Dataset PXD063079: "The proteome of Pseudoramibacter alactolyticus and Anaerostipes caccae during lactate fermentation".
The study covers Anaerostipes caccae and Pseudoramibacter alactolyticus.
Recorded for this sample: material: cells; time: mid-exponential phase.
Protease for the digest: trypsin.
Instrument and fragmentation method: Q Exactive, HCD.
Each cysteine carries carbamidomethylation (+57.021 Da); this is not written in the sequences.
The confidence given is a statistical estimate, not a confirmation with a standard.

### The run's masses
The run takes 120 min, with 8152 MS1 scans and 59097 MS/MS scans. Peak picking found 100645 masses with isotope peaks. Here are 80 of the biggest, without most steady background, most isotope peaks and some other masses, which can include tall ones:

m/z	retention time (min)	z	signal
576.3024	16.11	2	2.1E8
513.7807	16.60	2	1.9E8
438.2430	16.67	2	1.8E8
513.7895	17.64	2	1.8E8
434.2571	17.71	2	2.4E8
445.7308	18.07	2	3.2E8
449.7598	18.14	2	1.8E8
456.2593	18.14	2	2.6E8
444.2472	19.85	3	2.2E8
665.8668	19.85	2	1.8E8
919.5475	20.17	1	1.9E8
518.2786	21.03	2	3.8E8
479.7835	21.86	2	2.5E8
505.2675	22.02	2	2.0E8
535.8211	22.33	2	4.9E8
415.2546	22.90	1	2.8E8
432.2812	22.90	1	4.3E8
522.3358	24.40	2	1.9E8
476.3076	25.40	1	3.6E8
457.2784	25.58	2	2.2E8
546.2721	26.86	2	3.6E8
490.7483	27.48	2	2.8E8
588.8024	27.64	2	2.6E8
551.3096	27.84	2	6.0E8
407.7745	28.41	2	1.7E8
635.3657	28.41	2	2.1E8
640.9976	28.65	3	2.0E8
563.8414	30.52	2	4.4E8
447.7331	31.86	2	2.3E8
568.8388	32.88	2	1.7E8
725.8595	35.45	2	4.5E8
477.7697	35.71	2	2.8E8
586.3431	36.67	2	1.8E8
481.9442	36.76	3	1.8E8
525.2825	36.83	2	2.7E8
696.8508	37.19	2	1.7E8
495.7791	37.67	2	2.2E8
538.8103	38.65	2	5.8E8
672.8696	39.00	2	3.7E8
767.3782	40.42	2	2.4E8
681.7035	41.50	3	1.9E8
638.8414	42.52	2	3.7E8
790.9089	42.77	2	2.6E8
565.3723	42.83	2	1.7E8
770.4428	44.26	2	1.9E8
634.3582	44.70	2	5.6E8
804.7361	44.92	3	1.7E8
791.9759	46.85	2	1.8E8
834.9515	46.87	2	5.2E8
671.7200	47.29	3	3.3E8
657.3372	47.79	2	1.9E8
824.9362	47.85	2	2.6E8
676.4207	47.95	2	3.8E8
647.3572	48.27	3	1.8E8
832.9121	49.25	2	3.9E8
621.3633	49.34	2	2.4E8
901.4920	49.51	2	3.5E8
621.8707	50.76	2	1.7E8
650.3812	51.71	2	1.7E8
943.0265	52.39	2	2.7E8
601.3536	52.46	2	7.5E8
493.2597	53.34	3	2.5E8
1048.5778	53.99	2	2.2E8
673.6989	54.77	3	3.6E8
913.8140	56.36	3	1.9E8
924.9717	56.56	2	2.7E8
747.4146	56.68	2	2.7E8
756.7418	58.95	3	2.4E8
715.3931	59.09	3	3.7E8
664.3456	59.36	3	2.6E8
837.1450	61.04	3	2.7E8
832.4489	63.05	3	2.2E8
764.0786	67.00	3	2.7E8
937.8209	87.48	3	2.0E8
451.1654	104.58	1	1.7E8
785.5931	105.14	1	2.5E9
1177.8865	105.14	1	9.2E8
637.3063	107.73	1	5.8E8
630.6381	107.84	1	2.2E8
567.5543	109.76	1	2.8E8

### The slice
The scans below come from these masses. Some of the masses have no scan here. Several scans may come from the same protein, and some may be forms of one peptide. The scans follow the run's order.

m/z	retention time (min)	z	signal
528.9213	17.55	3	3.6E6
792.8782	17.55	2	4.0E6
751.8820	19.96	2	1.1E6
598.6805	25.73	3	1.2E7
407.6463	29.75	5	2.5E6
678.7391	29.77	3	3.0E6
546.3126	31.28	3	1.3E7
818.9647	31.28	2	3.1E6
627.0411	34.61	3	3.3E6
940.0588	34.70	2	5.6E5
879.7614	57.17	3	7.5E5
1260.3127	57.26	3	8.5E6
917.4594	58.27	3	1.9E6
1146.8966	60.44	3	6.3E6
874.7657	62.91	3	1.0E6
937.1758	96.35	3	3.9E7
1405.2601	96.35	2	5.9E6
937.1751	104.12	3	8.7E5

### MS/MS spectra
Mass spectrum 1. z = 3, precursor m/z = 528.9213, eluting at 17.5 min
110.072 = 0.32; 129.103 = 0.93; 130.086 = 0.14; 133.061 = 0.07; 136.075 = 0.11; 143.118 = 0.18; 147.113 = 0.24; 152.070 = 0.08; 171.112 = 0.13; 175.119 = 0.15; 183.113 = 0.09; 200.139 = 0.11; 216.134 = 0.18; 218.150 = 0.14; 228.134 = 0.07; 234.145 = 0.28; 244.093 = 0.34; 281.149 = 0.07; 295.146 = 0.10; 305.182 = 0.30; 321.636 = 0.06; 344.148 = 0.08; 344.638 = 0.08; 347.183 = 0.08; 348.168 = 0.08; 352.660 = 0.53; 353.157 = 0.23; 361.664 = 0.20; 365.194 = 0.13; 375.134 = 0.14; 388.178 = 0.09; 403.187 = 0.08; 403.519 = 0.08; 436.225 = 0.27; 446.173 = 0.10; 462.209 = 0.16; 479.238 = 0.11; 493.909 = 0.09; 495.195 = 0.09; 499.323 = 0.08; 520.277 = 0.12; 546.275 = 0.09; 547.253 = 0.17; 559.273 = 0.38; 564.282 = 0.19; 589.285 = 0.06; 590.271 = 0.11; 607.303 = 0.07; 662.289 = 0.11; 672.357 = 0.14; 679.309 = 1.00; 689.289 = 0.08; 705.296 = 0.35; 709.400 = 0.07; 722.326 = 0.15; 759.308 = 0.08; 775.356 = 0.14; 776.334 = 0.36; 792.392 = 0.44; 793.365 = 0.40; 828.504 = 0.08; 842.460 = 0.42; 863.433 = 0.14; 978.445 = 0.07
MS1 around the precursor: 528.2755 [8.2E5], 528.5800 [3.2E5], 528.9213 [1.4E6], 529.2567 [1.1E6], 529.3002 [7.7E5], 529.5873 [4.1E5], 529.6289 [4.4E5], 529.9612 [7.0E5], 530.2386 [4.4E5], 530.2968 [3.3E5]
Best hit: QVHNQDAIDQMASK, probability 99%
Protein: Phosphoglucomutase (ANACAC_02851, B0MH89, Anaerostipes caccae)
Peak labels:
- imm H, 110.072
- y1-H2O, 129.103
- y1-NH3, 130.086
- y1, 147.113
- a2, 200.139
- y2-H2O, 216.134
- b2, 228.134
- y2, 234.145
- internal QD, 244.093
- b5-H2O++, 295.146
- y3, 305.182
- b3-H2O, 347.183
- b3-NH3, 348.168
- b6-H2O++, 352.660
- b6-NH3++, 353.157
- b6++, 361.664
- b3, 365.194
- internal DQM, 375.134
- b7-H2O++, 388.178
- y4, 436.225
- internal DQMA, 446.173
- b4-NH3, 462.209
- b4, 479.238
- internal HNQD, 495.195
- y5-H2O, 546.275
- y5-NH3, 547.253
- y5, 564.282
- b5-H2O, 589.285
- b5-NH3, 590.271
- b5, 607.303
- y6-NH3, 662.289
- y6, 679.309
- b6-NH3, 705.296
- b6, 722.326
- b7-H2O, 775.356
- b7-NH3, 776.334
- y7, 792.392
- b7, 793.365
- y8, 863.433
- y9, 978.445

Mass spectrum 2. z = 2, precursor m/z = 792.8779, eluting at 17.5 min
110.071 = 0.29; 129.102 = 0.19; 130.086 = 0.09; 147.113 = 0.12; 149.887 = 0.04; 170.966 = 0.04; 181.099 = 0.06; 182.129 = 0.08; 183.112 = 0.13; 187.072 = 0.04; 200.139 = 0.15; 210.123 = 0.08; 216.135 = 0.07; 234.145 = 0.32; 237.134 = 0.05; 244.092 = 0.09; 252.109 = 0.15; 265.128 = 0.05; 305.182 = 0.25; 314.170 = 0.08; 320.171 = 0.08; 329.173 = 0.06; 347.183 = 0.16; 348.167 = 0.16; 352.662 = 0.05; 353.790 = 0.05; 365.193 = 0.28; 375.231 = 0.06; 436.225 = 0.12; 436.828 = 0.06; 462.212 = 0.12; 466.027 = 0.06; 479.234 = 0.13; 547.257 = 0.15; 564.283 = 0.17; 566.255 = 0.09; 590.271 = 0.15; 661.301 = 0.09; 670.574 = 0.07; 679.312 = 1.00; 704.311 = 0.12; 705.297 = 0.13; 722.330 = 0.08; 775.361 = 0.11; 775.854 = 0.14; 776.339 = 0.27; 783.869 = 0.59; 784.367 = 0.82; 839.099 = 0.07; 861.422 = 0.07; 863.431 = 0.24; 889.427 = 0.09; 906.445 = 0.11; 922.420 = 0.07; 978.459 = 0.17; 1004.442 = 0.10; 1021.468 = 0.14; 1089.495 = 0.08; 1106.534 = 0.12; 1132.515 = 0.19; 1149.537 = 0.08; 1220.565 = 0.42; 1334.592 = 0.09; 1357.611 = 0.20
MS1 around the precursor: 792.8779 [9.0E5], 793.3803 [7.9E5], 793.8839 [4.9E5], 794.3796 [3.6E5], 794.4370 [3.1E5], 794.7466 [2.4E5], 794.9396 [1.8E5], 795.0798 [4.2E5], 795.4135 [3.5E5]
Same neutral mass as scan 1, in a different charge state and at about the same time. Shared peaks include that scan's y1, y2, y3, y4, y5, y6, y8 and y9.
Best hit: QVHNQDAIDQMASK, probability 99%
Protein: Phosphoglucomutase (ANACAC_02851, B0MH89, Anaerostipes caccae)
Peak labels:
- imm H, 110.071
- y1-H2O, 129.102
- y1-NH3, 130.086
- y1, 147.113
- internal DA, 187.072
- a2, 200.139
- b2-H2O, 210.123
- y2-H2O, 216.135
- y2, 234.145
- internal VH, 237.134
- internal QD, 244.092
- internal HN, 252.109
- y3, 305.182
- b3-H2O, 347.183
- b3-NH3, 348.167
- b3, 365.193
- y4, 436.225
- b4-NH3, 462.212
- b4, 479.234
- y5-NH3, 547.257
- y5, 564.283
- b10-H2O++, 566.255
- b5-NH3, 590.271
- y6-H2O, 661.301
- y6, 679.312
- b6-H2O, 704.311
- b6-NH3, 705.297
- b6, 722.330
- b7-H2O, 775.361
- b7-NH3, 776.339
- parent-H2O++, 783.869
- parent-NH3++, 784.367
- y8, 863.431
- b8-NH3, 889.427
- b8, 906.445
- y9, 978.459
- b9-NH3, 1004.442
- b9, 1021.468
- y10-NH3, 1089.495
- y10, 1106.534
- b10-NH3, 1132.515
- b10, 1149.537
- y11, 1220.565
- b12-NH3, 1334.592
- y12, 1357.611

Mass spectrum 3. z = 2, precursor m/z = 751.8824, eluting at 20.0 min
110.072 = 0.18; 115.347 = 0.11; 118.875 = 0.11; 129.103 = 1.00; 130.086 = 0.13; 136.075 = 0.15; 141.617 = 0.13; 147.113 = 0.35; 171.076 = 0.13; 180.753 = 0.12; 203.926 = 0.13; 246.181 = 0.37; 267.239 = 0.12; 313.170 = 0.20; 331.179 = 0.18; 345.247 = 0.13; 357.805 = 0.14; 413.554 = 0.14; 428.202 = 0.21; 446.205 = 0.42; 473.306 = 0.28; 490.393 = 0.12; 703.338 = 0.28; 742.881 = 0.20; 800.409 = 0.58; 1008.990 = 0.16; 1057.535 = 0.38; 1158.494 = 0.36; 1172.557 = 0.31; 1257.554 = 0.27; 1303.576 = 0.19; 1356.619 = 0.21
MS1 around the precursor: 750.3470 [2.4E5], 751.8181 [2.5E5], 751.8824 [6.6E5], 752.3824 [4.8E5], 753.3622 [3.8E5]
Best hit: KAMN(deam)GSLPDDGAVVK, probability 99%
Protein: Phosphoglucomutase (ANACAC_02851, B0MH89, Anaerostipes caccae)
Peak labels:
- y1-H2O, 129.103
- y1-NH3, 130.086
- y1, 147.113
- y2, 246.181
- b3-H2O, 313.170
- b3, 331.179
- y3, 345.247
- b4-H2O, 428.202
- b4, 446.205
- y5, 473.306
- b7, 703.338
- parent-H2O++, 742.881
- b8, 800.409
- y11, 1057.535
- b12, 1158.494
- y12, 1172.557
- b13, 1257.554
- b14, 1356.619

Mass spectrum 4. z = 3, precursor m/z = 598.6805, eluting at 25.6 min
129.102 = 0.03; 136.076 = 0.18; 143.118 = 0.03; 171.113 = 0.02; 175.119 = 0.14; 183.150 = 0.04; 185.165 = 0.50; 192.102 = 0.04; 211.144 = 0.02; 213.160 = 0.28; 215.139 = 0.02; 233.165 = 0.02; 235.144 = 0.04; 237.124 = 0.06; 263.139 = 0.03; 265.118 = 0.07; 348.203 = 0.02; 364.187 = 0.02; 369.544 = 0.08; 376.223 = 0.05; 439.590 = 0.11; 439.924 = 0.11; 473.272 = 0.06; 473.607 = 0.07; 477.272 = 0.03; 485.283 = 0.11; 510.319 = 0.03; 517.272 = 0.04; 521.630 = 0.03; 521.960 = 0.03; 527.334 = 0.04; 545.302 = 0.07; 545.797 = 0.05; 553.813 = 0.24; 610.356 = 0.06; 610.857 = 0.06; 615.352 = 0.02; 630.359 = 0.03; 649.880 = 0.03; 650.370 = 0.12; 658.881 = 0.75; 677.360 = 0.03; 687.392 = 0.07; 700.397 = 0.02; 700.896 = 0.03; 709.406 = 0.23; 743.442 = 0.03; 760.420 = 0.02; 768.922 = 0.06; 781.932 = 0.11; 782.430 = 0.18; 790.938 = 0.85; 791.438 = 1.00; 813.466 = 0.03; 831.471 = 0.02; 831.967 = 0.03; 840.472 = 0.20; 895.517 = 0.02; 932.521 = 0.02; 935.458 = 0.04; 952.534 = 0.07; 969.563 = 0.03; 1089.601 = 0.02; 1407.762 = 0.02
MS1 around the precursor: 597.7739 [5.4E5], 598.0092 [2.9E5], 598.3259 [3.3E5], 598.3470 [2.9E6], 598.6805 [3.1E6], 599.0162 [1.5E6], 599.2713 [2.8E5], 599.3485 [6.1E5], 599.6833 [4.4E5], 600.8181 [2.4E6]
Best hit: IVYTPLHGTGNLPVRR selected as M+1, probability 99%
Protein: Phosphoglucomutase (ANACAC_02851, B0MH89, Anaerostipes caccae)
Peak labels:
- imm Y, 136.076
- y1, 175.119
- internal PL-CO, 183.150
- a2, 185.165
- internal PL, 211.144
- b2, 213.160
- internal VY-CO, 235.144
- internal YT-CO, 237.124
- internal VY, 263.139
- internal YT, 265.118
- internal PLH, 348.203
- internal VYT, 364.187
- b3, 376.223
- y13+++, 473.272
- y13+++ isotope, 473.607
- b4, 477.272
- y9++, 485.283
- y4-NH3, 510.319
- y10-NH3++, 545.302
- y10++, 553.813
- y11++, 610.356
- y11++ isotope, 610.857
- y12-H2O++, 649.880
- y12-NH3++, 650.370
- y12++, 658.881
- y13-H2O++, 700.397
- y13-NH3++, 700.896
- y13++, 709.406
- y14-H2O++, 781.932
- y14-NH3++, 782.430
- y14++, 790.938
- y14++ isotope, 791.438
- y15-H2O++, 831.471
- y15-H2O++ isotope, 831.967
- y15++, 840.472
- y8-NH3, 895.517
- y9-NH3, 952.534
- y9, 969.563
- y10-NH3, 1089.601

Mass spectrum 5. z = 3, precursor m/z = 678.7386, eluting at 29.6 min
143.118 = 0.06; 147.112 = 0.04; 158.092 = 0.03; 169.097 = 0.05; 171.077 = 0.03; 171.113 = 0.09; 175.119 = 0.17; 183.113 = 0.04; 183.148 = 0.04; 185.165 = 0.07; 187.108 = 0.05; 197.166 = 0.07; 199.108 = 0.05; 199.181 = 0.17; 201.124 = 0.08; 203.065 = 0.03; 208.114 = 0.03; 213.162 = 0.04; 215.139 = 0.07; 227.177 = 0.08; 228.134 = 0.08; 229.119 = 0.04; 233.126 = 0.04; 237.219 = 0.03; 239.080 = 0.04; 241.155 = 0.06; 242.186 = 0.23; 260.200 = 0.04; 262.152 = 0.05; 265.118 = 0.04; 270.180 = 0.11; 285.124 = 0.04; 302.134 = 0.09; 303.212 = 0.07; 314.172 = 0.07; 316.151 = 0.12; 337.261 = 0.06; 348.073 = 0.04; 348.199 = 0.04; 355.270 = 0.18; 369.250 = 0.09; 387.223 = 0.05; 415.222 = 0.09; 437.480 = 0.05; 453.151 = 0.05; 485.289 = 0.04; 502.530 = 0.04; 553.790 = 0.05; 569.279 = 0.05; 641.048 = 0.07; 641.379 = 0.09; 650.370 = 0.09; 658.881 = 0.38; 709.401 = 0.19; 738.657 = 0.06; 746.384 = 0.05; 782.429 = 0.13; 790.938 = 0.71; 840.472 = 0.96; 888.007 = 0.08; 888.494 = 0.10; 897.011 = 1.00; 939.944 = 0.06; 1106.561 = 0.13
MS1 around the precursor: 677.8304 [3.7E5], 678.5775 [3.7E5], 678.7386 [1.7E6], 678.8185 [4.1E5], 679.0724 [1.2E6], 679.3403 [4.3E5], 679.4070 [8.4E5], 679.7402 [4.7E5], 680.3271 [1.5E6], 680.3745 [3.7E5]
Best hit: LKIVYTPLHGTGNLPVRR, probability 90%
Protein: Phosphoglucomutase (ANACAC_02851, B0MH89, Anaerostipes caccae)
Peak labels:
- y1-NH3, 158.092
- internal TP-CO, 171.113
- y1, 175.119
- internal IV-CO, 185.165
- internal TP, 199.108
- internal IV, 213.162
- internal NL, 228.134
- b2, 242.186
- internal YT, 265.118
- b3-H2O, 337.261
- b3, 355.270
- y9++, 485.289
- y12-NH3++, 650.370
- y12++, 658.881
- y13++, 709.401
- y14-NH3++, 782.429
- y14++, 790.938
- y15++, 840.472
- y16-H2O++, 888.007
- y16-NH3++, 888.494
- y16++, 897.011

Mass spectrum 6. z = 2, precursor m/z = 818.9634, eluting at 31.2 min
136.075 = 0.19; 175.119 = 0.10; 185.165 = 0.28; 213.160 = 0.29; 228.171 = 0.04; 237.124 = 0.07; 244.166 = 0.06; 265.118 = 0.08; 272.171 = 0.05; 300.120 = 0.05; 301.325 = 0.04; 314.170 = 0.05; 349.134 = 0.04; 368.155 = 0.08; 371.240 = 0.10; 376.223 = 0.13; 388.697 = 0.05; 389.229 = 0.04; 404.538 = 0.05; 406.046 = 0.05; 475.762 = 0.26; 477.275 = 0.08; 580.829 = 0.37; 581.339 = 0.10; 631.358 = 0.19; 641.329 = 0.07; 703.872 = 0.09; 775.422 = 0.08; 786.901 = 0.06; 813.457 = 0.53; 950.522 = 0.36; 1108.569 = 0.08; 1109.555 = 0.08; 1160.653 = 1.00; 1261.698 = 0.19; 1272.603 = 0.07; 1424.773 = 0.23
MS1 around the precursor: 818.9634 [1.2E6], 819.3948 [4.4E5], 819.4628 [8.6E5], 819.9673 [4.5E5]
Best hit: IVYTPLHGTGNLPVR, probability 99%
Protein: Phosphoglucomutase (ANACAC_02851, B0MH89, Anaerostipes caccae)
Peak labels:
- imm Y, 136.075
- y1, 175.119
- a2, 185.165
- b2, 213.160
- internal YT-CO, 237.124
- internal YT, 265.118
- y3, 371.240
- b3, 376.223
- y9++, 475.762
- b4, 477.275
- y11++, 580.829
- y5-NH3, 581.339
- y12++, 631.358
- y13-H2O++, 703.872
- y8, 813.457
- y9, 950.522
- y11, 1160.653
- y12, 1261.698
- y13, 1424.773

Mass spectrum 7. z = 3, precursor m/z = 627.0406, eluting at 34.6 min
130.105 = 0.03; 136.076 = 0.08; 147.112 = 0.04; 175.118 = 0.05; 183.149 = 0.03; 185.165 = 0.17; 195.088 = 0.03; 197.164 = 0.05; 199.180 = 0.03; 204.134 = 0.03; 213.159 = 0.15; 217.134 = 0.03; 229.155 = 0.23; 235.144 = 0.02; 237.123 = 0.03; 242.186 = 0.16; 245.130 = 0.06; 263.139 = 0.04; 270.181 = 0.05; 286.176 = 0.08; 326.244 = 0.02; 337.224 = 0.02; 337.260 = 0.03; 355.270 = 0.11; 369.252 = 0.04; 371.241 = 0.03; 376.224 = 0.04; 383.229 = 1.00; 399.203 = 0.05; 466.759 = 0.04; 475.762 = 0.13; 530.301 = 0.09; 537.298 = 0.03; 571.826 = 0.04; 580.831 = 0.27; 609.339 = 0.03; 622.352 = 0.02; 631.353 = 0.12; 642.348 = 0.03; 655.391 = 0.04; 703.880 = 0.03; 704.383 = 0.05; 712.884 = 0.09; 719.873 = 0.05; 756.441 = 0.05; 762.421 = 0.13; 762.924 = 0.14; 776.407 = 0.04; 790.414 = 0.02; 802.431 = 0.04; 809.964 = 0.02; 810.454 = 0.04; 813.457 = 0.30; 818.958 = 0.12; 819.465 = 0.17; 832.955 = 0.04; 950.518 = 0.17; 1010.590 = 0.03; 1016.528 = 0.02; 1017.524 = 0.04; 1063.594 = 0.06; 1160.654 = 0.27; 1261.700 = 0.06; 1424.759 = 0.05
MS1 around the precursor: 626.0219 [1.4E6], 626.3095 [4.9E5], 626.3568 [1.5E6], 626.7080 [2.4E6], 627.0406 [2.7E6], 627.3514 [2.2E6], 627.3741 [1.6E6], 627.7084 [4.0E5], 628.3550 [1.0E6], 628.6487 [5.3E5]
Best hit: LKIVYTPLHGTGNLPVR selected as M+1, probability 99%
Protein: Phosphoglucomutase (ANACAC_02851, B0MH89, Anaerostipes caccae)
Peak labels:
- imm Y, 136.076
- y1, 175.118
- internal IV-CO, 185.165
- internal HG, 195.088
- internal IV, 213.159
- internal VY-CO, 235.144
- b2, 242.186
- internal VY, 263.139
- b3-H2O, 337.260
- b3, 355.270
- y3, 371.241
- internal IVY, 376.224
- y9-H2O++, 466.759
- y9++, 475.762
- y11-H2O++, 571.826
- y11++, 580.831
- y12-H2O++, 622.352
- y12++, 631.353
- y6, 655.391
- y13-H2O++, 703.880
- y13-H2O++ isotope, 704.383
- y13++, 712.884
- y7, 756.441
- y14++, 762.421
- y14++ isotope, 762.924
- y15-H2O++, 809.964
- y15-NH3++, 810.454
- y8, 813.457
- y15++, 818.958
- y15++ isotope, 819.465
- y9, 950.518
- y10, 1063.594
- y11, 1160.654
- y12, 1261.700
- y13, 1424.759

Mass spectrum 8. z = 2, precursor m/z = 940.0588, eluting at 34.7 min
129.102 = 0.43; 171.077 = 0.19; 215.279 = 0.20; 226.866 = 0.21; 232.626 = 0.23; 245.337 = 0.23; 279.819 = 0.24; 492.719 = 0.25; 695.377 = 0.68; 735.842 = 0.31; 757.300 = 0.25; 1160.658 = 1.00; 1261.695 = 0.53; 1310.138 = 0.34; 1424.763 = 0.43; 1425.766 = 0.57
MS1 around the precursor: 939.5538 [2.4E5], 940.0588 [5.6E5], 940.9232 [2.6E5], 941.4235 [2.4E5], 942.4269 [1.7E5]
Best hit: LKIVYTPLHGTGNLPVR selected as M+1, probability 55%
Protein: Phosphoglucomutase (ANACAC_02851, B0MH89, Anaerostipes caccae), if the peptide is right
Peak labels:
- y11, 1160.658
- y12, 1261.695
- y13, 1424.763
- y13 isotope, 1425.766

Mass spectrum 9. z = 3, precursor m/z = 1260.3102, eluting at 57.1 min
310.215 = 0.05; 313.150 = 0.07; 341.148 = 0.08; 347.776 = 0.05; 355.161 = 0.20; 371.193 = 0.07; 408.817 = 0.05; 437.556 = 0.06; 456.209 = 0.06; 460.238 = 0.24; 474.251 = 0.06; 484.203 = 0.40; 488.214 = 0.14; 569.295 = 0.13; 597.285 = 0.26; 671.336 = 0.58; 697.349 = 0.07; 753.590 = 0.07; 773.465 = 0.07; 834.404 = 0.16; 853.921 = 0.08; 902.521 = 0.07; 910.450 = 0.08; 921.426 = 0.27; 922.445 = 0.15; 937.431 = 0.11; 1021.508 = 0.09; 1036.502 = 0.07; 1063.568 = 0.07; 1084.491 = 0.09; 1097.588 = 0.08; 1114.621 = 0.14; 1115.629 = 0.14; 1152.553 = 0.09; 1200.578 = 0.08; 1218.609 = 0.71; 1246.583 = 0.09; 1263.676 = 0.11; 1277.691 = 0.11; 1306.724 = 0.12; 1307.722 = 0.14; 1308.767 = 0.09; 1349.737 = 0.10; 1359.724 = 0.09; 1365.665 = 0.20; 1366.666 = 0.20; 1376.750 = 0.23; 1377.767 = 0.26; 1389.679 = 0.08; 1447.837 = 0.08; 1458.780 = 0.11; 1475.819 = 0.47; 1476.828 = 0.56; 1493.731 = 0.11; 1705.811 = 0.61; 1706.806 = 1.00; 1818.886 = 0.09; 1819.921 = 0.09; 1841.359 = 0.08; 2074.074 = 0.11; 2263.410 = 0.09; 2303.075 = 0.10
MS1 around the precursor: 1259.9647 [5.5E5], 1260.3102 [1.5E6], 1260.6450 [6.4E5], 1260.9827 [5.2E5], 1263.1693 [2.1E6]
Best hit: VLKDLGFQNVYVVPEQELPDGAFPTVSYPNPESK selected as M+2, probability 80%; VLKDLGFQNVYVVPEQ(deam)ELPDGAFPTVSYPNPESK selected as M+1, probability 10%
A deamidated peptide is hard to tell from a heavier isotope of the unmodified one.
Protein: Phosphoglucomutase (ANACAC_02851, B0MH89, Anaerostipes caccae)
Peak labels (top candidate):
- internal NPE, 341.148
- internal PEQ, 355.161
- internal QEL, 371.193
- y4, 460.238
- internal PEQE, 484.203
- internal PDGAF, 488.214
- internal PEQEL, 597.285
- y6, 671.336
- b7, 773.465
- y7, 834.404
- y8, 921.426
- b10-NH3, 1097.588
- b10, 1114.621
- b10 isotope, 1115.629
- y11-H2O, 1200.578
- y11, 1218.609
- b11, 1277.691
- b12-NH3, 1359.724
- y12, 1365.665
- y12 isotope, 1366.666
- b12, 1376.750
- a13, 1447.837
- b13-NH3, 1458.780
- b13, 1475.819
- b13 isotope, 1476.828
- y14, 1493.731
- y16, 1705.811
- y16 isotope, 1706.806
- y17, 1818.886

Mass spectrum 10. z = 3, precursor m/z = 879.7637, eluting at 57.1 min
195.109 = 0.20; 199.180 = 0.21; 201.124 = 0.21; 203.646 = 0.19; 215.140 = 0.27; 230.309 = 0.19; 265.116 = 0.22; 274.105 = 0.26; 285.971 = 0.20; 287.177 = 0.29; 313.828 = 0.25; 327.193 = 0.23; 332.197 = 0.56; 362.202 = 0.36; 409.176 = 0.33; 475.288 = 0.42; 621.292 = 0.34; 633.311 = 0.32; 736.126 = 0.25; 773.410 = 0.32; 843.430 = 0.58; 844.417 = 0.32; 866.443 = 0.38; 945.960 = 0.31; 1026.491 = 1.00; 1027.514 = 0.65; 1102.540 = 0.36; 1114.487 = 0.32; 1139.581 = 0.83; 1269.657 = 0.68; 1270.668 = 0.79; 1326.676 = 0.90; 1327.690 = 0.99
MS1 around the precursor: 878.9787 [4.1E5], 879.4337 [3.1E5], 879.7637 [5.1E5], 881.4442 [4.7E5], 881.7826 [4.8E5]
Best hit: TGDYIALTGNM(ox)SGSLLCEYVLSQK selected as M+1, probability 90%
Protein: Phosphoglucomutase (ANACAC_02851, B0MH89, Anaerostipes caccae)
Peak labels:
- b3, 274.105
- y3, 362.202
- y4, 475.288
- b6, 621.292
- y8, 1026.491
- y9, 1139.581

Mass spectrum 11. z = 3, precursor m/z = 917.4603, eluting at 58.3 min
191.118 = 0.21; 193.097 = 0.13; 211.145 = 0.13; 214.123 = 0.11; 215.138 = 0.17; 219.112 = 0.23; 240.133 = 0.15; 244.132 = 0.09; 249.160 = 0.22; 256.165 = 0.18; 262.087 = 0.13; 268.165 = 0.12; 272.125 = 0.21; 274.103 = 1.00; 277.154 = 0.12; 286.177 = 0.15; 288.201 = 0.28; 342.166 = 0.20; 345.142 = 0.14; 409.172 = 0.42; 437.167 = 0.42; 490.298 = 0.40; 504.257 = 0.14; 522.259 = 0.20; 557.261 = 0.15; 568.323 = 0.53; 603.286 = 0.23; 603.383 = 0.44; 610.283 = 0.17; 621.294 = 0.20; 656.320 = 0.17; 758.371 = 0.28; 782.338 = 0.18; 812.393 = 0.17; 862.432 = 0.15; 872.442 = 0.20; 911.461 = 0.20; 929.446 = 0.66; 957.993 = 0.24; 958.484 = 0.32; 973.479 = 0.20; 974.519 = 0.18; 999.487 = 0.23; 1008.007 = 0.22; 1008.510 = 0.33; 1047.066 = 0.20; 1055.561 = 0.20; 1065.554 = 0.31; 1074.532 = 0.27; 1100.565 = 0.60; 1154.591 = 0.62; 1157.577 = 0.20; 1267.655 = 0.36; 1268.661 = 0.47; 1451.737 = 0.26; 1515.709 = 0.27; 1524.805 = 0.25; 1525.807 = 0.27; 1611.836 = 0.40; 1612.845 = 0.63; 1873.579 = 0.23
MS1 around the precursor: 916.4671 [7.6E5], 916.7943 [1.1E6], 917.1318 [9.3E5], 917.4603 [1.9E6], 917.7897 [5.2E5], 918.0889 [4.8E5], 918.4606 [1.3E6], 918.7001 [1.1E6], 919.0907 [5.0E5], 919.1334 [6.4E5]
Best hit: TGDYIALTGNMSGSLLCEYVLSQKK selected as M+2, probability 60%; TGDYIALTGN(deam)MSGSLLCEYVLSQKK selected as M+1, probability 25%
A deamidated peptide is hard to tell from a heavier isotope of the unmodified one.
Protein: Phosphoglucomutase (ANACAC_02851, B0MH89, Anaerostipes caccae)
Peak labels (top candidate):
- internal ALT-H2O, 268.165
- b3, 274.103
- internal ALT, 286.177
- a4, 409.172
- b4, 437.167
- y4, 490.298
- b6-H2O, 603.286
- y5, 603.383
- b6, 621.294
- y18-NH3++, 999.487
- y18++, 1008.007
- y18++ isotope, 1008.510
- y9, 1154.591
- y10, 1267.655
- y10 isotope, 1268.661
- y13, 1524.805
- y13 isotope, 1525.807
- y14, 1611.836
- y14 isotope, 1612.845

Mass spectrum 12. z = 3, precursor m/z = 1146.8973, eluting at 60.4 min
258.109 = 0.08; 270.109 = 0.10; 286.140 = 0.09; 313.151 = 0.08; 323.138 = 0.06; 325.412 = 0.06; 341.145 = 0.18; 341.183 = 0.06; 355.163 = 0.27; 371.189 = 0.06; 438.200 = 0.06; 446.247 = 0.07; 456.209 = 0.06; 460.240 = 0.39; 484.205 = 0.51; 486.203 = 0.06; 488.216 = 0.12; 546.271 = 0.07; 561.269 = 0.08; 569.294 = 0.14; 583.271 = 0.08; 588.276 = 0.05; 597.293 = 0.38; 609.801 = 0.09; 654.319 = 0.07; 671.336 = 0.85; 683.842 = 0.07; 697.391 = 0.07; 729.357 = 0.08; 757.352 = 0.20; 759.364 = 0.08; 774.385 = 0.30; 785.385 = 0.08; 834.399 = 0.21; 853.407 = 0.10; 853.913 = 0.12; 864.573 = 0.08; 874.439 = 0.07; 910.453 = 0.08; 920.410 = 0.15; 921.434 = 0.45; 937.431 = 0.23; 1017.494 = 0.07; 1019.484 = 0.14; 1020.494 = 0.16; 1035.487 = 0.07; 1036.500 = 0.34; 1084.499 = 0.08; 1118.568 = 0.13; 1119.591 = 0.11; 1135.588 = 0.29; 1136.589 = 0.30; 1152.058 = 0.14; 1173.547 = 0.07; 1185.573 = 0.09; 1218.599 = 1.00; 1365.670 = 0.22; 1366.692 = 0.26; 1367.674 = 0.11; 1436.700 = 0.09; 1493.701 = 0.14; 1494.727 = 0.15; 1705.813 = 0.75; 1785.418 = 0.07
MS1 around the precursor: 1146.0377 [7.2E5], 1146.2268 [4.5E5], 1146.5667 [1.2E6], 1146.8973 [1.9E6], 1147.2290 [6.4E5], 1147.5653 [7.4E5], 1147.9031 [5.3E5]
Best hit: DLGFQNVYVVPEQELPDGAFPTVSYPNPESK selected as M+2, probability 95%
Protein: Phosphoglucomutase (ANACAC_02851, B0MH89, Anaerostipes caccae)
Peak labels:
- internal EQ, 258.109
- internal PDG, 270.109
- b3, 286.140
- internal NPE, 341.145
- internal PEQ, 355.163
- internal PNPE, 438.200
- y4, 460.240
- internal PEQE, 484.205
- internal PDGAF, 488.216
- b5, 561.269
- y11++, 609.801
- y6-NH3, 654.319
- y6, 671.336
- b7-NH3, 757.352
- b7, 774.385
- y7, 834.399
- y16++, 853.407
- y16++ isotope, 853.913
- b8-NH3, 920.410
- y8, 921.434
- b8, 937.431
- b9-NH3, 1019.484
- y9, 1020.494
- b9, 1036.500
- b10-NH3, 1118.568
- b10, 1135.588
- b10 isotope, 1136.589
- y11, 1218.599
- y12, 1365.670
- y13, 1436.700
- y14, 1493.701
- y16, 1705.813

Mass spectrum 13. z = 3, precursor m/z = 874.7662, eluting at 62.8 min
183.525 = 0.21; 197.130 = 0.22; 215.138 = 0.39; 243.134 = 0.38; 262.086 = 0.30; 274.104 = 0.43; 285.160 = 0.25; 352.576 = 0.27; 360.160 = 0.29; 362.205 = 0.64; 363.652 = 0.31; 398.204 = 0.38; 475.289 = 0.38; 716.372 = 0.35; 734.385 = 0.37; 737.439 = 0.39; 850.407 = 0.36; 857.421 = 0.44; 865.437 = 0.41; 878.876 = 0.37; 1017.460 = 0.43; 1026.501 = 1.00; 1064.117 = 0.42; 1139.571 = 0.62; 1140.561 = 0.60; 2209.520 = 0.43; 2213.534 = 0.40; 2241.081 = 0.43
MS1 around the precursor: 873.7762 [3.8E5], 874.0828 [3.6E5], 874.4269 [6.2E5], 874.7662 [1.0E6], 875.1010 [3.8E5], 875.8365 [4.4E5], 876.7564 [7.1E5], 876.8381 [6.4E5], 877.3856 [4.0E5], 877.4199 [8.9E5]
Best hit: TGDYIALTGNMSGSLLCEYVLSQK selected as M+2, probability 90%
Protein: Phosphoglucomutase (ANACAC_02851, B0MH89, Anaerostipes caccae)
Peak labels:
- b3, 274.104
- y3, 362.205
- y4, 475.289
- b7-H2O, 716.372
- b7, 734.385
- y8, 1026.501
- y9, 1139.571
- b21-H2O, 2241.081

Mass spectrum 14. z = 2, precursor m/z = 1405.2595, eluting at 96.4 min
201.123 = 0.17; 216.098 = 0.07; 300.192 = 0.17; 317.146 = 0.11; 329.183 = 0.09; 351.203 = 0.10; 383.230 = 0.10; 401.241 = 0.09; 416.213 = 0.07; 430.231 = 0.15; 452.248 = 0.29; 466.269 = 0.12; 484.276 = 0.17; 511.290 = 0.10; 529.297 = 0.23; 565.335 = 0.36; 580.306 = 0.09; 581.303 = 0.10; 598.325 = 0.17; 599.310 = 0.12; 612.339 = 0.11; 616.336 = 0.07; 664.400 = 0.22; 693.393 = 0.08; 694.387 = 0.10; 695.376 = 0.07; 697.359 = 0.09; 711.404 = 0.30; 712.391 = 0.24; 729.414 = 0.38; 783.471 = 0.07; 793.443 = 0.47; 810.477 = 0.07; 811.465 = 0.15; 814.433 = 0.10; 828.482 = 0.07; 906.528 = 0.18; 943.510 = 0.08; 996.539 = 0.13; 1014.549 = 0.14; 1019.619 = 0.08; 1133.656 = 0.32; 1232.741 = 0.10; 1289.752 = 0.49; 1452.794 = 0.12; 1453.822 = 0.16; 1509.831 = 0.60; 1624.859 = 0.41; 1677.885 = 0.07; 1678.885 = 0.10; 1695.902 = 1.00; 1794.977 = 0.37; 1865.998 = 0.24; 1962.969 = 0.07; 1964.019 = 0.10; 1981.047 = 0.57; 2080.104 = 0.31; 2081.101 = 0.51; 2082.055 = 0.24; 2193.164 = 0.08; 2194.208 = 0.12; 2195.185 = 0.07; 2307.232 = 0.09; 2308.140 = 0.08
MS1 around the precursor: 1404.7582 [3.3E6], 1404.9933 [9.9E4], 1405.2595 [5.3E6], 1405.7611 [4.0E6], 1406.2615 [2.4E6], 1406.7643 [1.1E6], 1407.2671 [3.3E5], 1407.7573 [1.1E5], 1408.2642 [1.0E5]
Best hit: SIVTTNLVDAVADGYGVNLIEVLTGFK selected as M+1, probability 99%
Protein: Phosphoglucomutase (ANACAC_02851, B0MH89, Anaerostipes caccae)
Peak labels:
- b2, 201.123
- internal TN, 216.098
- b3, 300.192
- internal TTN, 317.146
- internal TNL, 329.183
- y3, 351.203
- b4-H2O, 383.230
- b4, 401.241
- internal VTTN, 416.213
- internal TTNL, 430.231
- y4, 452.248
- b5-H2O, 484.276
- y5, 565.335
- b6-H2O, 598.325
- b6-NH3, 599.310
- b6, 616.336
- y6, 664.400
- b7-H2O, 711.404
- b7-NH3, 712.391
- b7, 729.414
- y7, 793.443
- b8-H2O, 810.477
- b8-NH3, 811.465
- b8, 828.482
- y8, 906.528
- b9, 943.510
- b10-H2O, 996.539
- b10, 1014.549
- y9, 1019.619
- y10, 1133.656
- y11, 1232.741
- y12, 1289.752
- y13, 1452.794
- y14, 1509.831
- y15, 1624.859
- y16-H2O, 1677.885
- y16-NH3, 1678.885
- y16, 1695.902
- y17, 1794.977
- y18, 1865.998
- y19-NH3, 1964.019
- y19, 1981.047
- y20, 2080.104
- y20 isotope, 2081.101
- y21, 2193.164
- y22, 2307.232

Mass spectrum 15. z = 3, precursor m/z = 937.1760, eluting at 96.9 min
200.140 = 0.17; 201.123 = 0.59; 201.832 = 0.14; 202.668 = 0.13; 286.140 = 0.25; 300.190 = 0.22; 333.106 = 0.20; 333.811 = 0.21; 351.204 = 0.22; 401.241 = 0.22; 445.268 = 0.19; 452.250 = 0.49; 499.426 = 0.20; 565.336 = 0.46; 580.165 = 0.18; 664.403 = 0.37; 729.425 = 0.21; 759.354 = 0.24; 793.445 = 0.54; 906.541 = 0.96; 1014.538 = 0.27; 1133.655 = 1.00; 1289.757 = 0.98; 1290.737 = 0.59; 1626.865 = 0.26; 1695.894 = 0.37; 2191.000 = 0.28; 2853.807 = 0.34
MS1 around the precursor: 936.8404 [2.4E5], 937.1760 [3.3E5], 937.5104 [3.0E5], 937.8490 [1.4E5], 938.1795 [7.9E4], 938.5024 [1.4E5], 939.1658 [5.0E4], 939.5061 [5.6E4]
Best hit: SIVTTNLVDAVADGYGVNLIEVLTGFK selected as M+1, probability 99%
Protein: Phosphoglucomutase (ANACAC_02851, B0MH89, Anaerostipes caccae)
Peak labels:
- b2, 201.123
- internal VDA, 286.140
- b3, 300.190
- y3, 351.204
- b4, 401.241
- y4, 452.250
- y5, 565.336
- y6, 664.403
- b7, 729.425
- y7, 793.445
- y8, 906.541
- b10, 1014.538
- y10, 1133.655
- y12, 1289.757
- y16, 1695.894

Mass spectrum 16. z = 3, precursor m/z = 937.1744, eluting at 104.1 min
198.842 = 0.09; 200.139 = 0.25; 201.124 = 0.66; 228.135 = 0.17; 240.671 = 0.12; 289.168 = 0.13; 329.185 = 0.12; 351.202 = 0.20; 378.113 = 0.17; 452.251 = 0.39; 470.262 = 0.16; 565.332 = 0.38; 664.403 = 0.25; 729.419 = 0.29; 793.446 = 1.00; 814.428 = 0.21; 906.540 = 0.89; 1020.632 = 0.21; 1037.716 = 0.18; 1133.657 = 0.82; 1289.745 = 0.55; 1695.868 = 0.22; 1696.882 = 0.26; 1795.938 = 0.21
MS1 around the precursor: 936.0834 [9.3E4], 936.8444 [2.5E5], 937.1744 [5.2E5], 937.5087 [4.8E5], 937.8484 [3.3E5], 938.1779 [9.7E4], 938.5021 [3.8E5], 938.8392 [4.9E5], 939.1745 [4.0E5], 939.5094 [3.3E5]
Best hit: SIVTTNLVDAVADGYGVNLIEVLTGFK selected as M+1, probability 90%
Protein: Phosphoglucomutase (ANACAC_02851, B0MH89, Anaerostipes caccae)
Peak labels:
- internal NL-CO, 200.139
- b2, 201.124
- internal NL, 228.135
- internal TNL, 329.185
- y3, 351.202
- y4, 452.251
- internal NLIE, 470.262
- y5, 565.332
- y6, 664.403
- b7, 729.419
- y7, 793.446
- y10, 1133.657
- y12, 1289.745

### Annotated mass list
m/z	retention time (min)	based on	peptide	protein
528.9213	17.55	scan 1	QVHNQDAIDQMASK	Phosphoglucomutase (B0MH89)
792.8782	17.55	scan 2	QVHNQDAIDQMASK	Phosphoglucomutase (B0MH89)
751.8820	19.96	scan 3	KAMN(deam)GSLPDDGAVVK	Phosphoglucomutase (B0MH89)
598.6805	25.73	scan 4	IVYTPLHGTGNLPVRR selected as M+1	Phosphoglucomutase (B0MH89)
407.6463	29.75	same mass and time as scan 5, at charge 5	LKIVYTPLHGTGNLPVRR	Phosphoglucomutase (B0MH89)
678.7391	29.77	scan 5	LKIVYTPLHGTGNLPVRR	Phosphoglucomutase (B0MH89)
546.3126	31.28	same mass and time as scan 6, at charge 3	IVYTPLHGTGNLPVR	Phosphoglucomutase (B0MH89)
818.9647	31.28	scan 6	IVYTPLHGTGNLPVR	Phosphoglucomutase (B0MH89)
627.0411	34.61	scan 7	LKIVYTPLHGTGNLPVR selected as M+1	Phosphoglucomutase (B0MH89)
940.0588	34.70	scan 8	LKIVYTPLHGTGNLPVR selected as M+1 (uncertain)	Phosphoglucomutase (B0MH89), if the peptide is right
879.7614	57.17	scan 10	TGDYIALTGNM(ox)SGSLLCEYVLSQK selected as M+1	Phosphoglucomutase (B0MH89)
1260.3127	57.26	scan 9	VLKDLGFQNVYVVPEQELPDGAFPTVSYPNPESK selected as M+2 (uncertain)	Phosphoglucomutase (B0MH89)
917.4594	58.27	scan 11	TGDYIALTGNMSGSLLCEYVLSQKK selected as M+2 (uncertain)	Phosphoglucomutase (B0MH89)
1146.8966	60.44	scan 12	DLGFQNVYVVPEQELPDGAFPTVSYPNPESK selected as M+2	Phosphoglucomutase (B0MH89)
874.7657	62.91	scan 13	TGDYIALTGNMSGSLLCEYVLSQK selected as M+2	Phosphoglucomutase (B0MH89)
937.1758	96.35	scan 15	SIVTTNLVDAVADGYGVNLIEVLTGFK selected as M+1	Phosphoglucomutase (B0MH89)
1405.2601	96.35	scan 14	SIVTTNLVDAVADGYGVNLIEVLTGFK selected as M+1	Phosphoglucomutase (B0MH89)
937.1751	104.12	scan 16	SIVTTNLVDAVADGYGVNLIEVLTGFK selected as M+1	Phosphoglucomutase (B0MH89)

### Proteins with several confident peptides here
- Scans 1, 2, 3, 4, 5, 6, 7, 9, 10, 11, 12, 13, 14, 15 and 16: 11 peptides of Phosphoglucomutase (ANACAC_02851, B0MH89, Anaerostipes caccae). These scans cover residues 216-281 and 318-383 of its 574 residues. Scan 8 may belong here too.